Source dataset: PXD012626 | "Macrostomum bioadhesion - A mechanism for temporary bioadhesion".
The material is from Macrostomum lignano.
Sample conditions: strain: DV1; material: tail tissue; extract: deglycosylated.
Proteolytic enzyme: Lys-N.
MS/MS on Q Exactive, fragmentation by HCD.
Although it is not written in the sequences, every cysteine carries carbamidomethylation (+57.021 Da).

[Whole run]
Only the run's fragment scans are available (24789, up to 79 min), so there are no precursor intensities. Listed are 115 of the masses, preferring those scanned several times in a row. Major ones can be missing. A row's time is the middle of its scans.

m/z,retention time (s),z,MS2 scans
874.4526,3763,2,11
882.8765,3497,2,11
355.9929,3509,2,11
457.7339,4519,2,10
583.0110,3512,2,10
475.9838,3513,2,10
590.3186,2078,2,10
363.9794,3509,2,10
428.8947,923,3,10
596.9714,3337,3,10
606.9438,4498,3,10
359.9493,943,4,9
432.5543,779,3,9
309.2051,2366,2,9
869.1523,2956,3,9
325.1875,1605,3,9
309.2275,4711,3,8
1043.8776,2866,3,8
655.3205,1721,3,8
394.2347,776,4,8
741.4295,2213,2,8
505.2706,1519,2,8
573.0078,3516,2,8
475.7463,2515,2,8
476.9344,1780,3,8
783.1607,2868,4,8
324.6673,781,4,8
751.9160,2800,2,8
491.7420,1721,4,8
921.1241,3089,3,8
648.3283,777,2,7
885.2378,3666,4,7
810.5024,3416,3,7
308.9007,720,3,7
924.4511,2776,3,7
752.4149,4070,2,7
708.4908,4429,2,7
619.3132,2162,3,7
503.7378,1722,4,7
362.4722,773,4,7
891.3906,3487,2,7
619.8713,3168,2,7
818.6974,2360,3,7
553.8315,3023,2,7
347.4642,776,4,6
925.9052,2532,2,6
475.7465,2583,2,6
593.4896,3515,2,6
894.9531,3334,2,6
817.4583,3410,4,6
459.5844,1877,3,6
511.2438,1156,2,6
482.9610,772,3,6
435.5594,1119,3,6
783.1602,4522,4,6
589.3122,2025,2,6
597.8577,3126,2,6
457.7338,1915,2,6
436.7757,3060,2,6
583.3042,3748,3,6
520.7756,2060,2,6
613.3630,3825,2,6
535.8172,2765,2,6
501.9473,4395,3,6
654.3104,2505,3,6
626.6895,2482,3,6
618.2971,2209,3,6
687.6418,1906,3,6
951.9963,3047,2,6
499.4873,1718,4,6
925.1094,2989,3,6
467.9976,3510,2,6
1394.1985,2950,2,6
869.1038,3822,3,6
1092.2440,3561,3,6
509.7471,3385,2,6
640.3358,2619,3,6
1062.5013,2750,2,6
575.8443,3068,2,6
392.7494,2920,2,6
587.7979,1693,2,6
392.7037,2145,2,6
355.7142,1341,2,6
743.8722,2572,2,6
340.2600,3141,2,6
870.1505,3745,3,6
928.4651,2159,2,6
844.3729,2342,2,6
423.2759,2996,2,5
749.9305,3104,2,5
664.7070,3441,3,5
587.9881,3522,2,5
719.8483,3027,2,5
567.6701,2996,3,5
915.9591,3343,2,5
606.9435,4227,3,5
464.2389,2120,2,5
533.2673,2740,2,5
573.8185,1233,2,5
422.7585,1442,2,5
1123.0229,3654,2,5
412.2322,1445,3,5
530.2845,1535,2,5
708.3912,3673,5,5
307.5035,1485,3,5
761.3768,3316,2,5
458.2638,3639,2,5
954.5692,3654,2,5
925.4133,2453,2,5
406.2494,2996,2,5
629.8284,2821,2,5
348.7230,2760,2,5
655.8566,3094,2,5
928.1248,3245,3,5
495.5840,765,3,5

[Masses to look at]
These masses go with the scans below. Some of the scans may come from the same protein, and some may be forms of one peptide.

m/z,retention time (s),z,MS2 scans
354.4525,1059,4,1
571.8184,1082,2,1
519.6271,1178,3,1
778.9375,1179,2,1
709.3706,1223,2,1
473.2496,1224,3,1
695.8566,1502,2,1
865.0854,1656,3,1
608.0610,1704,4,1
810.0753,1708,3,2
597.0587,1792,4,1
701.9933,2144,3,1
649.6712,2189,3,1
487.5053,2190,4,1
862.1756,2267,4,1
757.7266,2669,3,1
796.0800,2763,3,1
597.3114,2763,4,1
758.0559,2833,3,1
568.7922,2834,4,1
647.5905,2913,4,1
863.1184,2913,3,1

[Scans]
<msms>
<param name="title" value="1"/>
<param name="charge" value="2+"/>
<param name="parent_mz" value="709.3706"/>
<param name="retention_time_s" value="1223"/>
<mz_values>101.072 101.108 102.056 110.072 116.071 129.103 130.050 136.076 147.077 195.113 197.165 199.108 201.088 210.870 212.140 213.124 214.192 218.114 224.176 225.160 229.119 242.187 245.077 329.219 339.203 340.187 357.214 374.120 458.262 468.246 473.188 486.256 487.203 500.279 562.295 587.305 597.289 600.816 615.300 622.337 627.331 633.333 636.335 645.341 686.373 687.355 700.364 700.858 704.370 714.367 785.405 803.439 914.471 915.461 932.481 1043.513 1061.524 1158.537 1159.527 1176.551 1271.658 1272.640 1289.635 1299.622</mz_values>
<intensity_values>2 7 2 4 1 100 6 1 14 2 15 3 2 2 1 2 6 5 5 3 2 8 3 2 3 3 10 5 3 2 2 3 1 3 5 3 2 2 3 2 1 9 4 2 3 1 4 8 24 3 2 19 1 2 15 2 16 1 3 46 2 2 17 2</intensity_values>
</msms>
Candidates:
1. KIDEEVAARSTAQ, probability 99%
Source protein: Paramyosin (A0A1I8I3Y4)
Labelled peaks: 101.072: imm. Q; 101.108: a1; 102.056: imm. E; 130.050: y1-NH3; 147.077: y1; 201.088: y2-NH3; 214.192: a2; 218.114: y2; 224.176: b2-H2O; 225.160: b2-NH3; 229.119: int. ID; 242.187: b2; 245.077: int. DE; 329.219: a3; 339.203: b3-H2O; 340.187: b3-NH3; 357.214: b3; 374.120: int. DEE; 458.262: a4; 468.246: b4-H2O; 473.188: int. DEEV; 486.256: b4; 487.203: int. IDEE; 562.295: y5; 587.305: a5; 597.289: b5-H2O; 600.816: b11^2+; 615.300: b5; 627.331: b12-H2O^2+; 633.333: y6; 636.335: b12^2+; 686.373: a6; 700.364: prec-H2O^2+; 700.858: prec-NH3^2+; 704.370: y7; 714.367: b6; 785.405: b7; 803.439: y8; 914.471: y9-H2O; 915.461: y9-NH3; 932.481: y9; 1043.513: y10-H2O; 1061.524: y10; 1158.537: y11-H2O; 1159.527: y11-NH3; 1176.551: y11; 1271.658: b12; 1289.635: y12

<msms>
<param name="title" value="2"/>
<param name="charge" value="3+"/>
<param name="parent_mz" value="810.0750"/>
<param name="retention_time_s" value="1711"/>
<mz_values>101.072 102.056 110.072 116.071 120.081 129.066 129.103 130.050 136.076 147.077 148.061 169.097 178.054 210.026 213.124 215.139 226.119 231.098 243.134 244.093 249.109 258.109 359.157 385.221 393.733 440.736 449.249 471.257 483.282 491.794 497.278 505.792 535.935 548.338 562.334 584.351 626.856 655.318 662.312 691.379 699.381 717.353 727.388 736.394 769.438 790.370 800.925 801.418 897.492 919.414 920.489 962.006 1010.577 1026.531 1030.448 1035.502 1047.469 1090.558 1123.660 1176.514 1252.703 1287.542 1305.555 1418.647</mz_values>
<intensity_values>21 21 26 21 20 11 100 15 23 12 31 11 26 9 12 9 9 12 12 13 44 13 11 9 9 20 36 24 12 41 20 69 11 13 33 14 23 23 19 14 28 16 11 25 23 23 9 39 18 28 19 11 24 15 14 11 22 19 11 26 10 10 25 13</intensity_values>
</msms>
Candidates:
1. KAARLNDQLLEEQEQREQTE, probability 99%
Source protein: Paramyosin (A0A1I8I3Y4)
Labelled peaks: 101.072: imm. Q; 102.056: imm. E; 130.050: y1-H2O; 148.061: y1; 215.139: int. LE-CO; 231.098: y2-H2O; 243.134: int. LE; 244.093: int. DQ; 249.109: y2; 258.109: int. EQ; 359.157: y3-H2O; 385.221: b7^2+; 440.736: b8-NH3^2+; 449.249: b8^2+; 497.278: b9-NH3^2+; 505.792: b9^2+; 562.334: b10^2+; 626.856: b11^2+; 662.312: y5; 691.379: b12^2+; 769.438: b7; 790.370: y6; 897.492: b8; 919.414: y7; 962.006: b16^2+; 1010.577: b9; 1026.531: b17^2+; 1030.448: y8-NH3; 1047.469: y8; 1090.558: b18^2+; 1123.660: b10; 1176.514: y9; 1252.703: b11; 1287.542: y10-H2O; 1305.555: y10; 1418.647: y11

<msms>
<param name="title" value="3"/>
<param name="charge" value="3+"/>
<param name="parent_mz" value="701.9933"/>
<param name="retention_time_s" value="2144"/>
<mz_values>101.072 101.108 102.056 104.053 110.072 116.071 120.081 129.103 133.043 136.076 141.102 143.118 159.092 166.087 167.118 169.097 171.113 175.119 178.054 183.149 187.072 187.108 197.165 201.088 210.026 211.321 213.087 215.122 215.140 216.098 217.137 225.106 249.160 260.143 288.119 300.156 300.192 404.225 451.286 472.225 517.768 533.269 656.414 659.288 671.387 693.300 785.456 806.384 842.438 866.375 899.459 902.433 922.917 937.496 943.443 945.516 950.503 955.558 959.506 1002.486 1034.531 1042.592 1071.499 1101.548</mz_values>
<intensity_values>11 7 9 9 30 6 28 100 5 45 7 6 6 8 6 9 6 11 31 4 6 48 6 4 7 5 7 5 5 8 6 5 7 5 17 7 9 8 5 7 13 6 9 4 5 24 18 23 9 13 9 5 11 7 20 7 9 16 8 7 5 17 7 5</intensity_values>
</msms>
Candidates:
1. KMLGELDDMQHLCETQR, probability 99%
Source protein: Paramyosin (A0A1I8I3Y4)
Labelled peaks: 101.072: imm. Q; 101.108: a1; 102.056: imm. E; 104.053: imm. M; 110.072: imm. H; 133.043: imm. C(cam); 175.119: y1; 260.143: b2; 300.156: int. LGE; 404.225: y3; 472.225: y7^2+; 533.269: y4; 659.288: y10^2+; 693.300: y5; 806.384: y6; 866.375: y14^2+; 902.433: b8; 922.917: y15^2+; 943.443: y7; 1071.499: y8

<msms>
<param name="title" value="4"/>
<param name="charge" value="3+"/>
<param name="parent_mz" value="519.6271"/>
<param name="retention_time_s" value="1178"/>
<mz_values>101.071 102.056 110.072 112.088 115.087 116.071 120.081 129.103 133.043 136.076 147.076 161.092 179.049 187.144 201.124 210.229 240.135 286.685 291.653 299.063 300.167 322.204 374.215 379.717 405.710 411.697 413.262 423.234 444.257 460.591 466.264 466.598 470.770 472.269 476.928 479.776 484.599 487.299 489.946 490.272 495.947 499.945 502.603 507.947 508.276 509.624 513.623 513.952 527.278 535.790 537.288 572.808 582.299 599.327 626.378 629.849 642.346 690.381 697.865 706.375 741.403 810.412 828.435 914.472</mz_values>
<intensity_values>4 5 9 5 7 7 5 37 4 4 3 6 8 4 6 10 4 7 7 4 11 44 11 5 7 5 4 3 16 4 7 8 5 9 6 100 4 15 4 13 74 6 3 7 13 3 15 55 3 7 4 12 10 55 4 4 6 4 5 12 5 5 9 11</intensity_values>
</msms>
Candidates:
1. KQRADISDRLGRAA, probability 99%
Source protein: Paramyosin (A0A1I8I3Y4)
Labelled peaks: 101.071: imm. Q; 112.088: imm. R-NH3; 161.092: y2; 201.124: int. IS; 240.135: b2-NH3; 291.653: b5-NH3^2+; 300.167: b5^2+; 322.204: y6^2+; 374.215: y4; 379.717: y7^2+; 413.262: b3; 423.234: y8^2+; 470.770: y9-H2O^2+; 476.928: y13^3+; 479.776: y9^2+; 487.299: y5; 513.623: prec-H2O^3+; 513.952: prec-NH3^3+; 527.278: b9-NH3^2+; 535.790: b9^2+; 537.288: y10^2+; 572.808: y11^2+; 582.299: b5-NH3; 599.327: b5; 626.378: y6-NH3; 642.346: y12-NH3^2+; 690.381: b12-NH3^2+; 706.375: y13-NH3^2+; 741.403: y7-NH3; 828.435: y8-NH3; 914.472: b8

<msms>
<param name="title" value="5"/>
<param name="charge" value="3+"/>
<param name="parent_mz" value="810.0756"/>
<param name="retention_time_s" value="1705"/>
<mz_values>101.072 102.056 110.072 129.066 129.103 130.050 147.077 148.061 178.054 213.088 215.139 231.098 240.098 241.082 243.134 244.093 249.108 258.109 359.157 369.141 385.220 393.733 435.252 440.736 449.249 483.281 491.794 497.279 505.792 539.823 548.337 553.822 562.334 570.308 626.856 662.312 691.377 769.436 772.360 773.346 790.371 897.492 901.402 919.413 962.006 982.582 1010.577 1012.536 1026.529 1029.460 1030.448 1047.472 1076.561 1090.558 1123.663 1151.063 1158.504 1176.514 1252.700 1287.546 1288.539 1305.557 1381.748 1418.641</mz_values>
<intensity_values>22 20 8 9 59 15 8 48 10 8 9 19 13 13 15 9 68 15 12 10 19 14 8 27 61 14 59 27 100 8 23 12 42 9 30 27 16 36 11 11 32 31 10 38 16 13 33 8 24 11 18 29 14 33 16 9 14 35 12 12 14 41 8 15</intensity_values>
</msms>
The same precursor as scan 2 and at about the same time. The peaks in common include scan 2's y2, y5, y6, y7, y8, y9, y10 and y11.
Candidates:
1. KAARLNDQLLEEQEQREQTE, probability 99%
Source protein: Paramyosin (A0A1I8I3Y4)
Labelled peaks: 101.072: imm. Q; 102.056: imm. E; 130.050: y1-H2O; 148.061: y1; 215.139: int. LE-CO; 231.098: y2-H2O; 240.098: int. EQ-H2O; 243.134: int. LE; 244.093: int. DQ; 249.108: y2; 258.109: int. EQ; 359.157: y3-H2O; 385.220: b7^2+; 440.736: b8-NH3^2+; 449.249: b8^2+; 497.279: b9-NH3^2+; 505.792: b9^2+; 553.822: b10-NH3^2+; 562.334: b10^2+; 626.856: b11^2+; 662.312: y5; 691.377: b12^2+; 769.436: b7; 772.360: y6-H2O; 773.346: y6-NH3; 790.371: y6; 897.492: b8; 901.402: y7-H2O; 919.413: y7; 962.006: b16^2+; 982.582: a9; 1010.577: b9; 1026.529: b17^2+; 1029.460: y8-H2O; 1030.448: y8-NH3; 1047.472: y8; 1090.558: b18^2+; 1123.663: b10; 1158.504: y9-H2O; 1176.514: y9; 1252.700: b11; 1287.546: y10-H2O; 1288.539: y10-NH3; 1305.557: y10; 1381.748: b12; 1418.641: y11

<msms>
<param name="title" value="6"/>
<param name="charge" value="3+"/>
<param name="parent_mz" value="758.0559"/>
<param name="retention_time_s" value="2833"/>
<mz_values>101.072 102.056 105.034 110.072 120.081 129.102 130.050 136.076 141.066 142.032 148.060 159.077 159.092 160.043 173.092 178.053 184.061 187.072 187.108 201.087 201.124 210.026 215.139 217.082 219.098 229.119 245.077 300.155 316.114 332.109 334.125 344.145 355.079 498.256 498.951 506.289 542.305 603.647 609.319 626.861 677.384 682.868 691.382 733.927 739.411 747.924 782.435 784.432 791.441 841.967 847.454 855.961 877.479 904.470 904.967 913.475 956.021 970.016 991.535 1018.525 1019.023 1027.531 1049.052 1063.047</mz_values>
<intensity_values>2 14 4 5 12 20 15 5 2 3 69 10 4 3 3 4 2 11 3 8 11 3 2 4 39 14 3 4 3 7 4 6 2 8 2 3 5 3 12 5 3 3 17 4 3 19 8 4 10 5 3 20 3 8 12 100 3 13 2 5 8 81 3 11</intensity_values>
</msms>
Candidates:
1. KAARDLEARIQELSEDLDAE, probability 99%
Source protein: Paramyosin (A0A1I8I3Y4) (or a close relative)
Labelled peaks: 101.072: imm. Q; 102.056: imm. E; 130.050: y1-H2O; 148.060: y1; 159.077: int. DA-CO; 187.072: int. DA; 201.087: y2-H2O; 201.124: int. LS; 217.082: int. SE; 219.098: y2; 229.119: int. DL; 245.077: int. ED; 300.155: int. LDA; 316.114: y3-H2O; 332.109: int. SED; 334.125: y3; 344.145: int. DLD; 506.289: b9^2+; 542.305: b5; 626.861: b11^2+; 682.868: b12-NH3^2+; 691.382: b12^2+; 739.411: b13-NH3^2+; 747.924: b13^2+; 782.435: b14-H2O^2+; 784.432: b7; 791.441: b14^2+; 847.454: b15-NH3^2+; 855.961: b15^2+; 904.470: b16-H2O^2+; 904.967: b16-NH3^2+; 913.475: b16^2+; 970.016: b17^2+; 1018.525: b18-H2O^2+; 1019.023: b18-NH3^2+; 1027.531: b18^2+; 1063.047: b19^2+

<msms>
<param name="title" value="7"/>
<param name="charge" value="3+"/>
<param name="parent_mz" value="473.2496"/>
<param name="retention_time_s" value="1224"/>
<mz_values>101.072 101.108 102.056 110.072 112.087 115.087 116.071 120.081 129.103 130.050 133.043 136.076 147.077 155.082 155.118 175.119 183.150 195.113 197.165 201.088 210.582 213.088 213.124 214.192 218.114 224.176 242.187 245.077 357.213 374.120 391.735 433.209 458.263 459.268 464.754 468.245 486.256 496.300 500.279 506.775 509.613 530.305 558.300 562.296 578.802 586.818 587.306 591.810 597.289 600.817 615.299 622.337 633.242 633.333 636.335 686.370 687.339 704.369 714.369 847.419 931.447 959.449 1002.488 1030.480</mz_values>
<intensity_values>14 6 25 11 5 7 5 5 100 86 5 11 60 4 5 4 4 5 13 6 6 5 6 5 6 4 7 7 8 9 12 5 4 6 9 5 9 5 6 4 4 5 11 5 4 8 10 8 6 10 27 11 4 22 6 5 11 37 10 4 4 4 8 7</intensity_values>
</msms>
The same neutral mass as scan 1, at another charge and at about the same time. The peaks in common include scan 1's b6, b11^2+, b12^2+, y1, y2, y5, y6 and y7.
Candidates:
1. KIDEEVAARSTAQ, probability 99%
Source protein: Paramyosin (A0A1I8I3Y4)
Labelled peaks: 101.072: imm. Q; 101.108: a1; 102.056: imm. E; 112.087: imm. R-NH3; 130.050: y1-NH3; 147.077: y1; 201.088: y2-NH3; 214.192: a2; 218.114: y2; 224.176: b2-H2O; 242.187: b2; 245.077: int. DE; 357.213: b3; 374.120: int. DEE; 458.263: a4; 468.245: b4-H2O; 486.256: b4; 506.775: b9^2+; 562.296: y5; 587.306: a5; 591.810: b11-H2O^2+; 597.289: b5-H2O; 600.817: b11^2+; 615.299: b5; 633.333: y6; 636.335: b12^2+; 686.370: a6; 687.339: y7-NH3; 704.369: y7; 714.369: b6

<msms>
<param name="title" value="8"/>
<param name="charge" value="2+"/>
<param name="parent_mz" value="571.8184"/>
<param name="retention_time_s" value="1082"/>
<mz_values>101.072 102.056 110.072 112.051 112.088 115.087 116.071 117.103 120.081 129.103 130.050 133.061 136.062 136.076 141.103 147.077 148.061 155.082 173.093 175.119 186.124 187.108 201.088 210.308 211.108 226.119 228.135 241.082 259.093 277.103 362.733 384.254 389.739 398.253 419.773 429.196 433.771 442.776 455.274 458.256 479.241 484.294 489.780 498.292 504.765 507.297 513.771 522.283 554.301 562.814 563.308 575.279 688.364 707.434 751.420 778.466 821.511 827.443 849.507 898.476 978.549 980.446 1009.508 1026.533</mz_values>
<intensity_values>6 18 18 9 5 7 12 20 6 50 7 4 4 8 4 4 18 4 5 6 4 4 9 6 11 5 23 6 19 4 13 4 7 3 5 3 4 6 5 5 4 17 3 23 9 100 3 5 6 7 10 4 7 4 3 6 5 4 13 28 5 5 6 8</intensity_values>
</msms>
Candidates:
1. VQARLRAAEE, probability 99%
Source protein: Paramyosin (A0A1I8I3Y4)
Labelled peaks: 101.072: imm. Q; 102.056: imm. E; 112.088: imm. R-NH3; 130.050: y1-H2O; 148.061: y1; 211.108: b2-NH3; 228.135: b2; 259.093: y2-H2O; 277.103: y2; 362.733: b6^2+; 389.739: b7-NH3^2+; 398.253: b7^2+; 433.771: b8^2+; 455.274: b4; 458.256: y8^2+; 489.780: b9-NH3^2+; 498.292: b9^2+; 513.771: y9-NH3^2+; 522.283: y9^2+; 562.814: prec-H2O^2+; 563.308: prec-NH3^2+; 575.279: y5; 688.364: y6; 707.434: b6-NH3; 778.466: b7-NH3; 827.443: y7-NH3; 849.507: b8-NH3; 898.476: y8-NH3; 978.549: b9-NH3; 1026.533: y9-NH3

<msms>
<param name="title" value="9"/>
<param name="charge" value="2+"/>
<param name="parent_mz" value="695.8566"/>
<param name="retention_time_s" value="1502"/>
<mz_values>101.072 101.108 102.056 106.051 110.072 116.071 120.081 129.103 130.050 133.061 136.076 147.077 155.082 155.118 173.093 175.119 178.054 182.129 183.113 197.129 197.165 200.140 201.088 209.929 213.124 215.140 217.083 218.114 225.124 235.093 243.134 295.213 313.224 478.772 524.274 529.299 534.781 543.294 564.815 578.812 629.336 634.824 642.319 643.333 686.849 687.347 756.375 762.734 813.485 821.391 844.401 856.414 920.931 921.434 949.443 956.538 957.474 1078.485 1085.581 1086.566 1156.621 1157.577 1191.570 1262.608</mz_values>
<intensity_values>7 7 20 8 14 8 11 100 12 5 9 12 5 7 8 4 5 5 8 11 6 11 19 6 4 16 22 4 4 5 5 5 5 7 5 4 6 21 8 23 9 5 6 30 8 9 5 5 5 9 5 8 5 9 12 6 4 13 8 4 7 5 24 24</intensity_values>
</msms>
Candidates:
1. KALEQRVMEAES, probability 99%
Source protein: Paramyosin (A0A1I8I3Y4)
Labelled peaks: 101.072: imm. Q; 101.108: a1; 102.056: imm. E; 106.051: y1; 173.093: int. EA-CO; 182.129: b2-H2O; 183.113: b2-NH3; 200.140: b2; 201.088: int. EA; 215.140: int. LE-CO; 217.083: y2-H2O; 225.124: int. LE-H2O; 235.093: y2; 243.134: int. LE; 295.213: b3-H2O; 313.224: b3; 478.772: b8^2+; 534.781: b9-NH3^2+; 543.294: b9^2+; 578.812: b10^2+; 634.824: b11-NH3^2+; 643.333: b11^2+; 686.849: prec-H2O^2+; 687.347: prec-NH3^2+; 821.391: y7; 949.443: y8; 956.538: b8; 1078.485: y9; 1085.581: b9; 1156.621: b10; 1191.570: y10; 1262.608: y11

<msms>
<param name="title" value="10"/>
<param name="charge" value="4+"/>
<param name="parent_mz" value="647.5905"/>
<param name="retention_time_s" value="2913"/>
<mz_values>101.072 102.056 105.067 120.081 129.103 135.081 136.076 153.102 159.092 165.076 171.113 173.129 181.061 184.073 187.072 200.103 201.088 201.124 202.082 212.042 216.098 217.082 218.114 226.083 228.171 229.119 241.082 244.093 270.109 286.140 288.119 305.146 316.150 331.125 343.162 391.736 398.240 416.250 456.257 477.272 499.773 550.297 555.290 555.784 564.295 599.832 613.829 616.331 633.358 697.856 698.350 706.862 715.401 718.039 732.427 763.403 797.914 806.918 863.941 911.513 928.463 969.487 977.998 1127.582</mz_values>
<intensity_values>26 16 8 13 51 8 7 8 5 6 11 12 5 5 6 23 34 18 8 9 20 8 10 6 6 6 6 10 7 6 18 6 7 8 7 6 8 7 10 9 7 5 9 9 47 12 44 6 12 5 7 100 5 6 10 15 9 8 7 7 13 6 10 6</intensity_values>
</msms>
Candidates:
1. KQRQQLESEVADLSNEVKSLSQA, probability 99%
Source protein: Paramyosin (A0A1I8I3Y4)
Labelled peaks: 101.072: imm. Q; 102.056: imm. E; 171.113: int. VA; 173.129: int. LS-CO; 184.073: int. SN-H2O; 187.072: int. AD; 200.103: y2-H2O; 201.088: y2-NH3; 201.124: int. LS; 202.082: int. SN; 216.098: int. SQ; 217.082: int. ES; 218.114: y2; 226.083: int. NE-H2O; 228.171: int. VK; 229.119: int. EV; 244.093: int. NE; 286.140: int. VAD; 288.119: y3-NH3; 305.146: y3; 316.150: int. SEV; 331.125: int. SNE; 343.162: int. NEV; 391.736: b6^2+; 416.250: int. KSLS; 456.257: b7^2+; 499.773: b8^2+; 555.290: b9-H2O^2+; 555.784: b9-NH3^2+; 564.295: b9^2+; 613.829: b10^2+; 616.331: y6-NH3; 633.358: y6; 697.856: b12-H2O^2+; 698.350: b12-NH3^2+; 706.862: b12^2+; 715.401: y7-NH3; 732.427: y7; 763.403: b13^2+; 797.914: b14-H2O^2+; 806.918: b14^2+; 863.941: b15^2+; 911.513: b7; 928.463: b16^2+; 969.487: b17-NH3^2+; 977.998: b17^2+; 1127.582: b9

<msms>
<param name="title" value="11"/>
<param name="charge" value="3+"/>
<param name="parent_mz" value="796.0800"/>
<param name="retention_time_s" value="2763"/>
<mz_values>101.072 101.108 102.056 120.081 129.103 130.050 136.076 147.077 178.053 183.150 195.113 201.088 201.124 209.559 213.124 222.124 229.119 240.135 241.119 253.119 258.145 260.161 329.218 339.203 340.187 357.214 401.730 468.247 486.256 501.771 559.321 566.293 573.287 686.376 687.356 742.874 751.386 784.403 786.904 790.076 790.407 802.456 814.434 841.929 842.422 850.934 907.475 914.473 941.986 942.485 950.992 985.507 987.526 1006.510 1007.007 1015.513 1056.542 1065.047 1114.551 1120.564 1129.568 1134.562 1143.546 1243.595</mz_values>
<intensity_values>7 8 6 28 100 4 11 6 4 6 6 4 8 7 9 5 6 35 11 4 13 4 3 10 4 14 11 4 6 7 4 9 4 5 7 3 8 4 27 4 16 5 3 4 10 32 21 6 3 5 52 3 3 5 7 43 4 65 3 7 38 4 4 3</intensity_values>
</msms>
Candidates:
1. KEVESLQAQLEEAESRALRAE, probability 99%
Source protein: Paramyosin (A0A1I8I3Y4)
Labelled peaks: 101.072: imm. Q; 101.108: a1; 102.056: imm. E; 130.050: y1-H2O; 201.088: y2-H2O; 201.124: int. SL; 229.119: int. EV; 240.135: b2-H2O; 241.119: b2-NH3; 258.145: b2; 329.218: a3; 339.203: b3-H2O; 340.187: b3-NH3; 357.214: b3; 401.730: y7^2+; 468.247: b4-H2O; 486.256: b4; 501.771: y9^2+; 559.321: y5; 566.293: y10^2+; 573.287: b5; 686.376: b6; 687.356: y12^2+; 742.874: y13-NH3^2+; 751.386: y13^2+; 786.904: y14^2+; 790.076: prec-H2O^3+; 790.407: prec-NH3^3+; 802.456: y7; 814.434: b7; 841.929: y15-H2O^2+; 842.422: y15-NH3^2+; 850.934: y15^2+; 907.475: y16^2+; 941.986: y17-H2O^2+; 942.485: y17-NH3^2+; 950.992: y17^2+; 985.507: y9-NH3; 1007.007: y18-NH3^2+; 1015.513: y18^2+; 1056.542: y19-NH3^2+; 1065.047: y19^2+; 1114.551: y10-NH3; 1120.564: y20-H2O^2+; 1129.568: y20^2+; 1243.595: y11-NH3

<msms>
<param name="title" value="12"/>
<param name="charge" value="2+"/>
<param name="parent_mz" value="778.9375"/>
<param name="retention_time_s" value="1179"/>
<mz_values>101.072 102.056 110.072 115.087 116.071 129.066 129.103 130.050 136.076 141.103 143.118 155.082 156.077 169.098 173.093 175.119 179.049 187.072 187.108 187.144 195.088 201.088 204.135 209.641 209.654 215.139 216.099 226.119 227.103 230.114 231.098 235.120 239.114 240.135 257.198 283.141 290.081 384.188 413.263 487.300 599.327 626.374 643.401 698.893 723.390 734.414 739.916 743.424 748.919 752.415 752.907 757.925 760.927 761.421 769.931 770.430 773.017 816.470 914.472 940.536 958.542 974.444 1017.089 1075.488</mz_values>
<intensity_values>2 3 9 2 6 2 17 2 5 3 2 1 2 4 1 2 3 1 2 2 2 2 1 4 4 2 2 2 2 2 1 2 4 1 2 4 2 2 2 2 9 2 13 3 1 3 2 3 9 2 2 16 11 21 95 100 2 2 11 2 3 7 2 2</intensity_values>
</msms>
The same neutral mass as scan 4, at another charge and at about the same time. Shared peaks include that scan's b3, b5, b8 and y5.
Candidates:
1. KQRADISDRLGRAA, probability 90%
Source protein: Paramyosin (A0A1I8I3Y4)
Labelled peaks: 101.072: imm. Q; 187.072: int. AD; 240.135: b2-NH3; 413.263: b3; 487.300: y5; 599.327: b5; 626.374: y6-NH3; 643.401: y6; 698.893: b12^2+; 734.414: b13^2+; 769.931: prec-H2O^2+; 770.430: prec-NH3^2+; 914.472: b8; 940.536: y9-H2O; 958.542: y9

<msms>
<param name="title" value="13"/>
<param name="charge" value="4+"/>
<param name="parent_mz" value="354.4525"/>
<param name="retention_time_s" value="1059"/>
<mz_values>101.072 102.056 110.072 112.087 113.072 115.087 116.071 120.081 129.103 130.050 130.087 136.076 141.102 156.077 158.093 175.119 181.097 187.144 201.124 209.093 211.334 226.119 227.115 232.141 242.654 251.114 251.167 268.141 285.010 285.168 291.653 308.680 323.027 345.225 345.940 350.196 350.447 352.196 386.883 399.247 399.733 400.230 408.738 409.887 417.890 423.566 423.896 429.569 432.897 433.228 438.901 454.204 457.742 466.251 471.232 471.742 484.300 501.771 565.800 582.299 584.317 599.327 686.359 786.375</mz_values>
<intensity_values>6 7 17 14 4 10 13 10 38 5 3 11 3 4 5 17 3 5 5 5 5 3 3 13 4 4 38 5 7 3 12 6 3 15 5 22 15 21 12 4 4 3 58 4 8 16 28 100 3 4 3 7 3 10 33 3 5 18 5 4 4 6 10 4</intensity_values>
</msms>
Against scan 4, this peptide measures about 142.08 Da lighter. Shared peaks include that scan's b5. Moved by the same mass, divided by the ion's charge: scan 4's y4 to 232.141 (y2 here), y5 to 345.225 (y3 here), y6^2+ to 251.167 (y4^2+ here), y7^2+ to 308.680 (y5^2+ here), y8^2+ to 352.196 (y6^2+ here).
Candidates:
1. KQRADISDRLGR, probability 99%
Source protein: Paramyosin (A0A1I8I3Y4)
Labelled peaks: 101.072: imm. Q; 112.087: imm. R-NH3; 158.093: y1-NH3; 175.119: y1; 201.124: int. IS; 232.141: y2; 242.654: b4^2+; 251.167: y4^2+; 285.168: int. QR; 291.653: b5-NH3^2+; 308.680: y5^2+; 345.225: y3; 350.196: prec-NH3^4+; 350.447: prec-NH3^4+ M+1; 352.196: y6^2+; 386.883: y10^3+; 399.733: y7-H2O^2+; 400.230: b7^2+; 408.738: y7^2+; 429.569: y11^3+; 457.742: b8^2+; 466.251: y8^2+; 471.232: int. QRAD; 484.300: b4; 501.771: y9^2+; 582.299: b5-NH3; 599.327: b5; 686.359: y6-NH3

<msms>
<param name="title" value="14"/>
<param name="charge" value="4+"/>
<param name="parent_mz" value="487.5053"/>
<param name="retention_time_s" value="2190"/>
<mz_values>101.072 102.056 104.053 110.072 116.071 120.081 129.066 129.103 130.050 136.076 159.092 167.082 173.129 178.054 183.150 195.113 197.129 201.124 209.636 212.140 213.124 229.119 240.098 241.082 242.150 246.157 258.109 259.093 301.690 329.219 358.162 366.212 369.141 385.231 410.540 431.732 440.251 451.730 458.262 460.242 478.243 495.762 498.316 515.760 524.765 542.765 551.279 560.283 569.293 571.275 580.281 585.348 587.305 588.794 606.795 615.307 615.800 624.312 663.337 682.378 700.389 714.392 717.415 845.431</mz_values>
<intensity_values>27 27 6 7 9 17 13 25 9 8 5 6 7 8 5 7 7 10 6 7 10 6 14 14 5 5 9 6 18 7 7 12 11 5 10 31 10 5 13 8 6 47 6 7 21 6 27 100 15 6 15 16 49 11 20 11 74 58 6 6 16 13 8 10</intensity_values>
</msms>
Candidates:
1. KTVEELQEQMESLRRA, probability 99%
Source protein: Paramyosin (A0A1I8I3Y4)
Labelled peaks: 101.072: imm. Q; 102.056: imm. E; 104.053: imm. M; 173.129: int. TV-CO; 201.124: int. TV; 212.140: b2-H2O; 213.124: b2-NH3; 229.119: int. VE; 240.098: int. QE-H2O; 241.082: int. EE-H2O; 242.150: int. LQ; 246.157: y2; 258.109: int. QE; 259.093: int. EE; 301.690: y5^2+; 329.219: b3; 358.162: int. VEE; 366.212: y6^2+; 385.231: y3-NH3; 431.732: y7^2+; 440.251: b4-H2O; 458.262: b4; 495.762: y8^2+; 498.316: y4-NH3; 551.279: y9-H2O^2+; 560.283: y9^2+; 569.293: b5-H2O; 585.348: y5-NH3; 587.305: b5; 615.307: y10-H2O^2+; 615.800: y10-NH3^2+; 624.312: y10^2+; 682.378: b6-H2O; 700.389: b6; 714.392: y6-NH3; 845.431: y7-NH3

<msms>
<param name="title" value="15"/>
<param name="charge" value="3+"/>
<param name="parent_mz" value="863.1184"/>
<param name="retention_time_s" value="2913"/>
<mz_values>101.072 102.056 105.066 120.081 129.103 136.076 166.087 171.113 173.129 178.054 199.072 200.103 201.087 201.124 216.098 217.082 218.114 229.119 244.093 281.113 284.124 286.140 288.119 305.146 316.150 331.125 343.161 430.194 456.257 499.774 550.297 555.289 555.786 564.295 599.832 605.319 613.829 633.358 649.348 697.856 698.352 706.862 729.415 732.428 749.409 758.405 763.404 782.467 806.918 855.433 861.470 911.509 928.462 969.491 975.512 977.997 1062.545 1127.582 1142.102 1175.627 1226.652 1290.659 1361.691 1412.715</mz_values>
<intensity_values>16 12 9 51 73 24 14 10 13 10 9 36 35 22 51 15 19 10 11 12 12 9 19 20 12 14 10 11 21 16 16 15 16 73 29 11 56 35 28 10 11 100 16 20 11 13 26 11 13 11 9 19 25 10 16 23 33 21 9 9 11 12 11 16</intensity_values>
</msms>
Same neutral mass as scan 10, in a different charge state and at about the same time. The peaks in common include that scan's b13^2+, b14^2+, b16^2+, b17^2+, y2, y3, y6 and y7.
Candidates:
1. KQRQQLESEVADLSNEVKSLSQA, probability 99%
Source protein: Paramyosin (A0A1I8I3Y4)
Labelled peaks: 101.072: imm. Q; 102.056: imm. E; 171.113: int. VA; 173.129: int. LS-CO; 199.072: int. ES-H2O; 200.103: y2-H2O; 201.087: y2-NH3; 201.124: int. LS; 216.098: int. SQ; 217.082: int. ES; 218.114: y2; 229.119: int. EV; 244.093: int. NE; 286.140: int. VAD; 288.119: y3-NH3; 305.146: y3; 316.150: int. SEV; 331.125: int. SNE; 343.161: int. NEV; 430.194: int. DLSN; 456.257: b7^2+; 499.774: b8^2+; 555.289: b9-H2O^2+; 555.786: b9-NH3^2+; 564.295: b9^2+; 605.319: b10-NH3^2+; 613.829: b10^2+; 633.358: y6; 649.348: b11^2+; 697.856: b12-H2O^2+; 698.352: b12-NH3^2+; 706.862: b12^2+; 732.428: y7; 763.404: b13^2+; 782.467: b6; 806.918: b14^2+; 855.433: b15-NH3^2+; 861.470: y8; 911.509: b7; 928.462: b16^2+; 969.491: b17-NH3^2+; 975.512: y9; 977.997: b17^2+; 1062.545: y10; 1127.582: b9; 1142.102: b20^2+; 1175.627: y11; 1226.652: b10; 1290.659: y12; 1361.691: y13; 1412.715: b12

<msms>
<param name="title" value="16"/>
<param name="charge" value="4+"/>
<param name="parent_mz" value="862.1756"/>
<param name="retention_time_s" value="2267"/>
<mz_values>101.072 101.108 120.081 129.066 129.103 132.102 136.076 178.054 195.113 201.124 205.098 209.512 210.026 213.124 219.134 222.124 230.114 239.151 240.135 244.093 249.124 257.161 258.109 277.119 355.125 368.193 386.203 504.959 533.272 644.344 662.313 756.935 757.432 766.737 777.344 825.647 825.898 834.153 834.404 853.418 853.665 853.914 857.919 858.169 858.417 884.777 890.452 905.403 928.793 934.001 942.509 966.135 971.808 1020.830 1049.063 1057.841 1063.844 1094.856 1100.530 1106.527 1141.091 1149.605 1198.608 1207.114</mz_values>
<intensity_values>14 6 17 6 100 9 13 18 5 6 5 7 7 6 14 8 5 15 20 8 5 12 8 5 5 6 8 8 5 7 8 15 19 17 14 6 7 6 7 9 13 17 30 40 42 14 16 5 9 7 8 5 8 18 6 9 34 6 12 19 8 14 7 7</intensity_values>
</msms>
Candidates:
1. KQEFEDQQDSNNVQQDLNRRRNEELLSL, probability 99%
Source protein: Paramyosin (A0A1I8I3Y4)
Labelled peaks: 101.072: imm. Q; 101.108: a1; 120.081: imm. F; 132.102: y1; 201.124: y2-H2O; 219.134: y2; 230.114: int. QE-CO; 239.151: b2-H2O; 240.135: b2-NH3; 244.093: int. DQ; 249.124: int. EF-CO; 257.161: b2; 258.109: int. QE; 277.119: int. EF; 368.193: b3-H2O; 386.203: b3; 504.959: y12^3+; 533.272: b4; 662.313: b5; 756.935: y12^2+; 757.432: y12^2+ M+1; 766.737: y19^3+; 777.344: b6; 857.919: prec-NH3^4+; 858.169: prec-NH3^4+ M+1; 858.417: prec-NH3^4+ M+2; 890.452: y22^3+; 905.403: b7; 928.793: y23^3+; 934.001: y15-NH3^2+; 942.509: y15^2+; 971.808: y24^3+; 1020.830: y25^3+; 1049.063: y17^2+; 1063.844: y26^3+; 1106.527: y27^3+; 1141.091: y19-NH3^2+; 1149.605: y19^2+; 1198.608: y20-NH3^2+; 1207.114: y20^2+

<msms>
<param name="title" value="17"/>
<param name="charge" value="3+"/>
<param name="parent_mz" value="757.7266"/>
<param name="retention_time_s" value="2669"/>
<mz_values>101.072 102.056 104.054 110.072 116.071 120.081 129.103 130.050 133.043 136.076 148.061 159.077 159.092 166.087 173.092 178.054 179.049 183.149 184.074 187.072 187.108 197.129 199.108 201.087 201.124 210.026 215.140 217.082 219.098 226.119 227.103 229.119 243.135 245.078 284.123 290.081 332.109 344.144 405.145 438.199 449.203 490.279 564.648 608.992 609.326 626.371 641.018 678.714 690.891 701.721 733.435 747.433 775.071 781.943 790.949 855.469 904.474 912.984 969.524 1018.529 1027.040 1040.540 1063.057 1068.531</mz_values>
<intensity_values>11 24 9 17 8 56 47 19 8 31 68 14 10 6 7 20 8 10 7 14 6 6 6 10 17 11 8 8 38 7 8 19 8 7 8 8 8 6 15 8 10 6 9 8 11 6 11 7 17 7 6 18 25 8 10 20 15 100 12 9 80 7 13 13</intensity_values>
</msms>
Candidates:
1. KAARNLEARIQELSEDLDAE, probability 90%
Source protein: Paramyosin (A0A1I8I3Y4)
Labelled peaks: 101.072: imm. Q; 102.056: imm. E; 130.050: y1-H2O; 148.061: y1; 159.077: int. DA-CO; 187.072: int. DA; 201.087: y2-H2O; 201.124: int. LS; 215.140: int. LE-CO; 217.082: int. SE; 219.098: y2; 229.119: int. DL; 243.135: int. LE; 245.078: int. ED; 332.109: int. SED; 344.144: int. DLD; 626.371: b11^2+; 690.891: b12^2+; 747.433: b13^2+; 781.943: b14-H2O^2+; 790.949: b14^2+; 855.469: b15^2+; 904.474: b16-NH3^2+; 912.984: b16^2+; 969.524: b17^2+; 1018.529: b18-NH3^2+; 1027.040: b18^2+

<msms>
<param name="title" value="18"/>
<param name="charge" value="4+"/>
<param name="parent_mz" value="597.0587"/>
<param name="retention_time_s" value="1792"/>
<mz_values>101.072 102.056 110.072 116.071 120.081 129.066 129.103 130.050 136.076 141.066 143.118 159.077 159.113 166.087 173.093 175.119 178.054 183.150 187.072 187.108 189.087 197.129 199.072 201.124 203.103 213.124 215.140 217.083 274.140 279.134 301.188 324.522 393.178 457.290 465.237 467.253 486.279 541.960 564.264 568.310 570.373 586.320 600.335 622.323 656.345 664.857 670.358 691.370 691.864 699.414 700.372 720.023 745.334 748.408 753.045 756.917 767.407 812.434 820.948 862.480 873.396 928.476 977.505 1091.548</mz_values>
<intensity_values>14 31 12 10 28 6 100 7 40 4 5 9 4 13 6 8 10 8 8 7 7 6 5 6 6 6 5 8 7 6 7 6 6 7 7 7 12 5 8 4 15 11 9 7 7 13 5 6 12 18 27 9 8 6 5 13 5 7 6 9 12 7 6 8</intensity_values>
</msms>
Candidates:
1. KVGEDSEQLAELDEQRNRLR, probability 90%
Source protein: Paramyosin (A0A1I8I3Y4)
Labelled peaks: 101.072: imm. Q; 102.056: imm. E; 175.119: y1; 324.522: y7^3+; 467.253: y11^3+; 486.279: y7^2+; 600.335: y9^2+; 656.345: y10-NH3^2+; 664.857: y10^2+; 691.370: y11-H2O^2+; 691.864: y11-NH3^2+; 700.372: y11^2+; 720.023: y18^3+; 745.334: b7; 748.408: y12-NH3^2+; 753.045: y19^3+; 756.917: y12^2+; 812.434: y13-NH3^2+; 820.948: y13^2+; 873.396: b8

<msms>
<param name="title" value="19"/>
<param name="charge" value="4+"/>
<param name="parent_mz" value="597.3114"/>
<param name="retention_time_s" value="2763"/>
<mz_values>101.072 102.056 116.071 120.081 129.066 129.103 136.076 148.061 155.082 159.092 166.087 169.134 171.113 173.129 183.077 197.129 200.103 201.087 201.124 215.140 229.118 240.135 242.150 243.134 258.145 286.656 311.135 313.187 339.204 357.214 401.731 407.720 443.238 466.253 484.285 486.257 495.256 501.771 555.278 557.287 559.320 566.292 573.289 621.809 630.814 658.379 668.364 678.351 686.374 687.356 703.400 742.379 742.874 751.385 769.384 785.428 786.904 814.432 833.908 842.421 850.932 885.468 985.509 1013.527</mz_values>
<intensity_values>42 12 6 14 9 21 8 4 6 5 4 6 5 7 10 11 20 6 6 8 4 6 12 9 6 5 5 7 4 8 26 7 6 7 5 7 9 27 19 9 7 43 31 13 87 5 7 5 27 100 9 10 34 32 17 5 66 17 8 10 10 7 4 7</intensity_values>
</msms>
The same neutral mass as scan 11, at another charge and at about the same time. Recurring here: that scan's y5, y7^2+, y9^2+, y10^2+, y12^2+, y13^2+, y14^2+ and y15^2+.
Candidates:
1. KEVESLQAQLEEAESRALRAE, probability 99%
Source protein: Paramyosin (A0A1I8I3Y4)
Labelled peaks: 101.072: imm. Q; 102.056: imm. E; 148.061: y1; 173.129: int. SL-CO; 200.103: int. QA; 201.087: y2-H2O; 201.124: int. SL; 215.140: int. LE-CO; 229.118: int. EV; 240.135: b2-H2O; 242.150: int. LQ; 243.134: int. LE; 258.145: b2; 313.187: int. LQA; 339.204: b3-H2O; 357.214: b3; 401.731: y7^2+; 407.720: b7^2+; 443.238: b8^2+; 466.253: y8^2+; 486.257: b4; 501.771: y9^2+; 555.278: b5-H2O; 557.287: y10-H2O^2+; 559.320: y5; 566.292: y10^2+; 573.289: b5; 621.809: y11-H2O^2+; 630.814: y11^2+; 658.379: a6; 668.364: b6-H2O; 678.351: y12-H2O^2+; 686.374: b6; 687.356: y12^2+; 742.379: y13-H2O^2+; 742.874: y13-NH3^2+; 751.385: y13^2+; 785.428: y7-NH3; 786.904: y14^2+; 814.432: b7; 842.421: y15-NH3^2+; 850.932: y15^2+; 885.468: b8; 985.509: y9-NH3; 1013.527: b9

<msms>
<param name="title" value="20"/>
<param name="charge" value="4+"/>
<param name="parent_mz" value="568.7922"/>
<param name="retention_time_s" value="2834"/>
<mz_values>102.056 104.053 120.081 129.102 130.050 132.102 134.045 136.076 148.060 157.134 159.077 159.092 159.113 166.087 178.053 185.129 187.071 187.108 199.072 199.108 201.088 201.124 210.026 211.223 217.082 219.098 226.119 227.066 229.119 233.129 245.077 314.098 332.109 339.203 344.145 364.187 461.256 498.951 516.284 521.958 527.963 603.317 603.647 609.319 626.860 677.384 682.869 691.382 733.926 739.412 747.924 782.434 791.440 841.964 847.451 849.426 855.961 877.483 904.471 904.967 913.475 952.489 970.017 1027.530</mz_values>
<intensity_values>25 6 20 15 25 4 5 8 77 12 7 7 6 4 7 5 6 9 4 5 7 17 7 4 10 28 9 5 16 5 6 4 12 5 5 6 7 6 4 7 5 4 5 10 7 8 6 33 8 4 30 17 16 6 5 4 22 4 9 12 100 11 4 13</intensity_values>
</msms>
The same neutral mass as scan 6, at another charge and at about the same time. Recurring here: scan 6's b13^2+, b14^2+, b15^2+, b16^2+, b17^2+, b18^2+, y1 and y2.
Candidates:
1. KAARDLEARIQELSEDLDAE, probability 90%
Source protein: Paramyosin (A0A1I8I3Y4) (or a close relative)
Labelled peaks: 102.056: imm. E; 130.050: y1-H2O; 148.060: y1; 159.077: int. DA-CO; 187.071: int. DA; 199.072: int. SE-H2O; 201.088: y2-H2O; 201.124: int. LS; 217.082: int. SE; 219.098: y2; 227.066: int. ED-H2O; 229.119: int. DL; 245.077: int. ED; 314.098: int. SED-H2O; 332.109: int. SED; 344.145: int. DLD; 461.256: b12^3+; 498.951: b13^3+; 527.963: b14^3+; 609.319: b16^3+; 626.860: b11^2+; 682.869: b12-NH3^2+; 691.382: b12^2+; 739.412: b13-NH3^2+; 747.924: b13^2+; 782.434: b14-H2O^2+; 791.440: b14^2+; 847.451: b15-NH3^2+; 855.961: b15^2+; 904.471: b16-H2O^2+; 904.967: b16-NH3^2+; 913.475: b16^2+; 970.017: b17^2+; 1027.530: b18^2+

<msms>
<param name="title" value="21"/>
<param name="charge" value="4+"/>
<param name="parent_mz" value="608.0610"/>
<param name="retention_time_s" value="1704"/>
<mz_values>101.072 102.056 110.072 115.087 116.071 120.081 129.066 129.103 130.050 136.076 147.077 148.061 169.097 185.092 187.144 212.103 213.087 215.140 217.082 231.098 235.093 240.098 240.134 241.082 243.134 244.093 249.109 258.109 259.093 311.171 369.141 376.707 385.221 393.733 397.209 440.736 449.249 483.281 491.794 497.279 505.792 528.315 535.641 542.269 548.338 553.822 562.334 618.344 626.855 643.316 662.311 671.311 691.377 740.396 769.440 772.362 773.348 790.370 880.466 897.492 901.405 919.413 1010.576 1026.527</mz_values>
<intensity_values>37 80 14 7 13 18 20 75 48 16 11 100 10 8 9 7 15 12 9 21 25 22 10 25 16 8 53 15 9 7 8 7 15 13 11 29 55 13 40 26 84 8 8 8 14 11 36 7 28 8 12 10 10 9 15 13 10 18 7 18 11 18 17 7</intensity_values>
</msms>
Candidates:
1. KAARLNDQLLEEQEQREQTE at M+1, probability 99%
Source protein: Paramyosin (A0A1I8I3Y4)
Labelled peaks: 101.072: imm. Q; 102.056: imm. E; 130.050: y1-H2O; 148.061: y1; 215.140: int. LE-CO; 231.098: y2-H2O; 240.098: int. EQ-H2O; 241.082: int. EE-H2O; 243.134: int. LE; 244.093: int. DQ; 249.109: y2; 258.109: int. EQ; 259.093: int. EE; 376.707: b7-NH3^2+; 385.221: b7^2+; 440.736: b8-NH3^2+; 449.249: b8^2+; 497.279: b9-NH3^2+; 505.792: b9^2+; 542.269: int. QEQR; 553.822: b10-NH3^2+; 562.334: b10^2+; 618.344: b11-NH3^2+; 626.855: b11^2+; 662.311: y5; 691.377: b12^2+; 769.440: b7; 772.362: y6-H2O; 773.348: y6-NH3; 790.370: y6; 880.466: b8-NH3; 897.492: b8; 901.405: y7-H2O; 919.413: y7; 1010.576: b9; 1026.527: b17^2+

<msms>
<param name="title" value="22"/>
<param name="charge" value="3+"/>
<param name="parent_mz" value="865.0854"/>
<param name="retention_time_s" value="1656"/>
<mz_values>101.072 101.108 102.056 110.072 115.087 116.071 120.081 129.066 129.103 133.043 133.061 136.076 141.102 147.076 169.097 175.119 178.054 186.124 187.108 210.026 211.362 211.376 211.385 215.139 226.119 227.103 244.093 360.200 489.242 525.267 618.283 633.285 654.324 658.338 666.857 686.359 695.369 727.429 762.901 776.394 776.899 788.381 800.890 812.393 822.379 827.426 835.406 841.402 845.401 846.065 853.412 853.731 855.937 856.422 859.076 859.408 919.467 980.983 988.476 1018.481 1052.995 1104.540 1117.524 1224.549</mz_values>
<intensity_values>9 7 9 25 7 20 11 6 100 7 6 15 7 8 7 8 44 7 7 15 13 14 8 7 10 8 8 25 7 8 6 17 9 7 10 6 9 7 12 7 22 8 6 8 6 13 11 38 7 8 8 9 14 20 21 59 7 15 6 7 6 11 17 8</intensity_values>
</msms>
Candidates:
1. KSSSAGDIQRREMEASLEEENRA, probability 90%
Source protein: Paramyosin (A0A1I8I3Y4)
Labelled peaks: 101.072: imm. Q; 101.108: a1; 102.056: imm. E; 244.093: int. AGD; 360.200: y3; 489.242: y4; 618.283: y5; 633.285: b7; 658.338: b12^2+; 788.381: b14^2+; 822.379: y22^3+; 856.422: b9-H2O; 859.076: prec-H2O^3+; 859.408: prec-NH3^3+; 980.983: y16^2+; 988.476: b18^2+; 1018.481: y9; 1052.995: b19^2+; 1117.524: b20^2+; 1224.549: y22-NH3^2+

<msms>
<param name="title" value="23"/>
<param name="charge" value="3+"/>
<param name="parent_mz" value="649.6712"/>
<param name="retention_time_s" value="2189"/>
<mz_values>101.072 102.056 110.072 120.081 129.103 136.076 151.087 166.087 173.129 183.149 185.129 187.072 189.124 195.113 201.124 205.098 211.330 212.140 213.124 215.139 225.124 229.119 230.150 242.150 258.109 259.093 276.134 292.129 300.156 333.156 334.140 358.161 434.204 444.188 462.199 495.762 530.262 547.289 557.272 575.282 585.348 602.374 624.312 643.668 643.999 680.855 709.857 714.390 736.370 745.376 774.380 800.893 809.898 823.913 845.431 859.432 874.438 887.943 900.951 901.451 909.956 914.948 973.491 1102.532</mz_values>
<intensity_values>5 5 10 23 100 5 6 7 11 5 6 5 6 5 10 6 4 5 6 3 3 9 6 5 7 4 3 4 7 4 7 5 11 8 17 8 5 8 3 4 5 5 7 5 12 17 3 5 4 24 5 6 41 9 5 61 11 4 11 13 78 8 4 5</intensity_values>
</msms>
Candidates:
1. KTVEELQEQMESLRRA, probability 99%
Source protein: Paramyosin (A0A1I8I3Y4)
Labelled peaks: 101.072: imm. Q; 102.056: imm. E; 173.129: int. TV-CO; 201.124: int. TV; 212.140: b2-H2O; 213.124: b2-NH3; 229.119: int. VE; 230.150: b2; 242.150: int. LQ; 258.109: int. QE; 259.093: int. EE; 358.161: int. VEE; 495.762: y8^2+; 585.348: y5-NH3; 602.374: y5; 624.312: y10^2+; 643.668: prec-H2O^3+; 643.999: prec-NH3^3+; 680.855: y11^2+; 714.390: y6-NH3; 736.370: y12-H2O^2+; 745.376: y12^2+; 800.893: y13-H2O^2+; 809.898: y13^2+; 845.431: y7-NH3; 859.432: y14^2+; 900.951: y15-H2O^2+; 901.451: y15-H2O^2+ M+1; 909.956: y15^2+; 973.491: y8-NH3; 1102.532: y9-NH3

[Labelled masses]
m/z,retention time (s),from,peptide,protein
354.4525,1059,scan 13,KQRADISDRLGR,Paramyosin (A0A1I8I3Y4)
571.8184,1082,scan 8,VQARLRAAEE,Paramyosin (A0A1I8I3Y4)
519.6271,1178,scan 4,KQRADISDRLGRAA,Paramyosin (A0A1I8I3Y4)
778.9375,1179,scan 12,KQRADISDRLGRAA,Paramyosin (A0A1I8I3Y4)
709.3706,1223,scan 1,KIDEEVAARSTAQ,Paramyosin (A0A1I8I3Y4)
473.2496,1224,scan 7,KIDEEVAARSTAQ,Paramyosin (A0A1I8I3Y4)
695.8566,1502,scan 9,KALEQRVMEAES,Paramyosin (A0A1I8I3Y4)
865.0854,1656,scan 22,KSSSAGDIQRREMEASLEEENRA,Paramyosin (A0A1I8I3Y4)
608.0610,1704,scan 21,KAARLNDQLLEEQEQREQTE at M+1,Paramyosin (A0A1I8I3Y4)
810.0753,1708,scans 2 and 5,KAARLNDQLLEEQEQREQTE,Paramyosin (A0A1I8I3Y4)
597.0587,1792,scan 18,KVGEDSEQLAELDEQRNRLR,Paramyosin (A0A1I8I3Y4)
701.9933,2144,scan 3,KMLGELDDMQHLCETQR,Paramyosin (A0A1I8I3Y4)
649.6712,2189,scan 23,KTVEELQEQMESLRRA,Paramyosin (A0A1I8I3Y4)
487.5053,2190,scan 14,KTVEELQEQMESLRRA,Paramyosin (A0A1I8I3Y4)
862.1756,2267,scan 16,KQEFEDQQDSNNVQQDLNRRRNEELLSL,Paramyosin (A0A1I8I3Y4)
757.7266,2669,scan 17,KAARNLEARIQELSEDLDAE,Paramyosin (A0A1I8I3Y4)
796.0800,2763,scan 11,KEVESLQAQLEEAESRALRAE,Paramyosin (A0A1I8I3Y4)
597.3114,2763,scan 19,KEVESLQAQLEEAESRALRAE,Paramyosin (A0A1I8I3Y4)
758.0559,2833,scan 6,KAARDLEARIQELSEDLDAE,Paramyosin (A0A1I8I3Y4) (or a close relative)
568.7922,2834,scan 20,KAARDLEARIQELSEDLDAE,Paramyosin (A0A1I8I3Y4) (or a close relative)
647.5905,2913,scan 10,KQRQQLESEVADLSNEVKSLSQA,Paramyosin (A0A1I8I3Y4)
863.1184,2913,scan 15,KQRQQLESEVADLSNEVKSLSQA,Paramyosin (A0A1I8I3Y4)

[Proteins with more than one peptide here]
- Scans 1, 2, 3, 4, 5, 6, 7, 8, 9, 10, 11, 12, 13, 14, 15, 16, 17, 18, 19, 20, 21, 22 and 23: 15 peptides of Paramyosin (A0A1I8I3Y4). These scans cover residues 1722-1754, 1776-1803, 1827-1842, 1848-1870, 1879-1890, 1897-1954, 1958-1987, 2003-2022 and 2048-2064 of its 2605 residues. 1 of the peptides could also come from a close relative.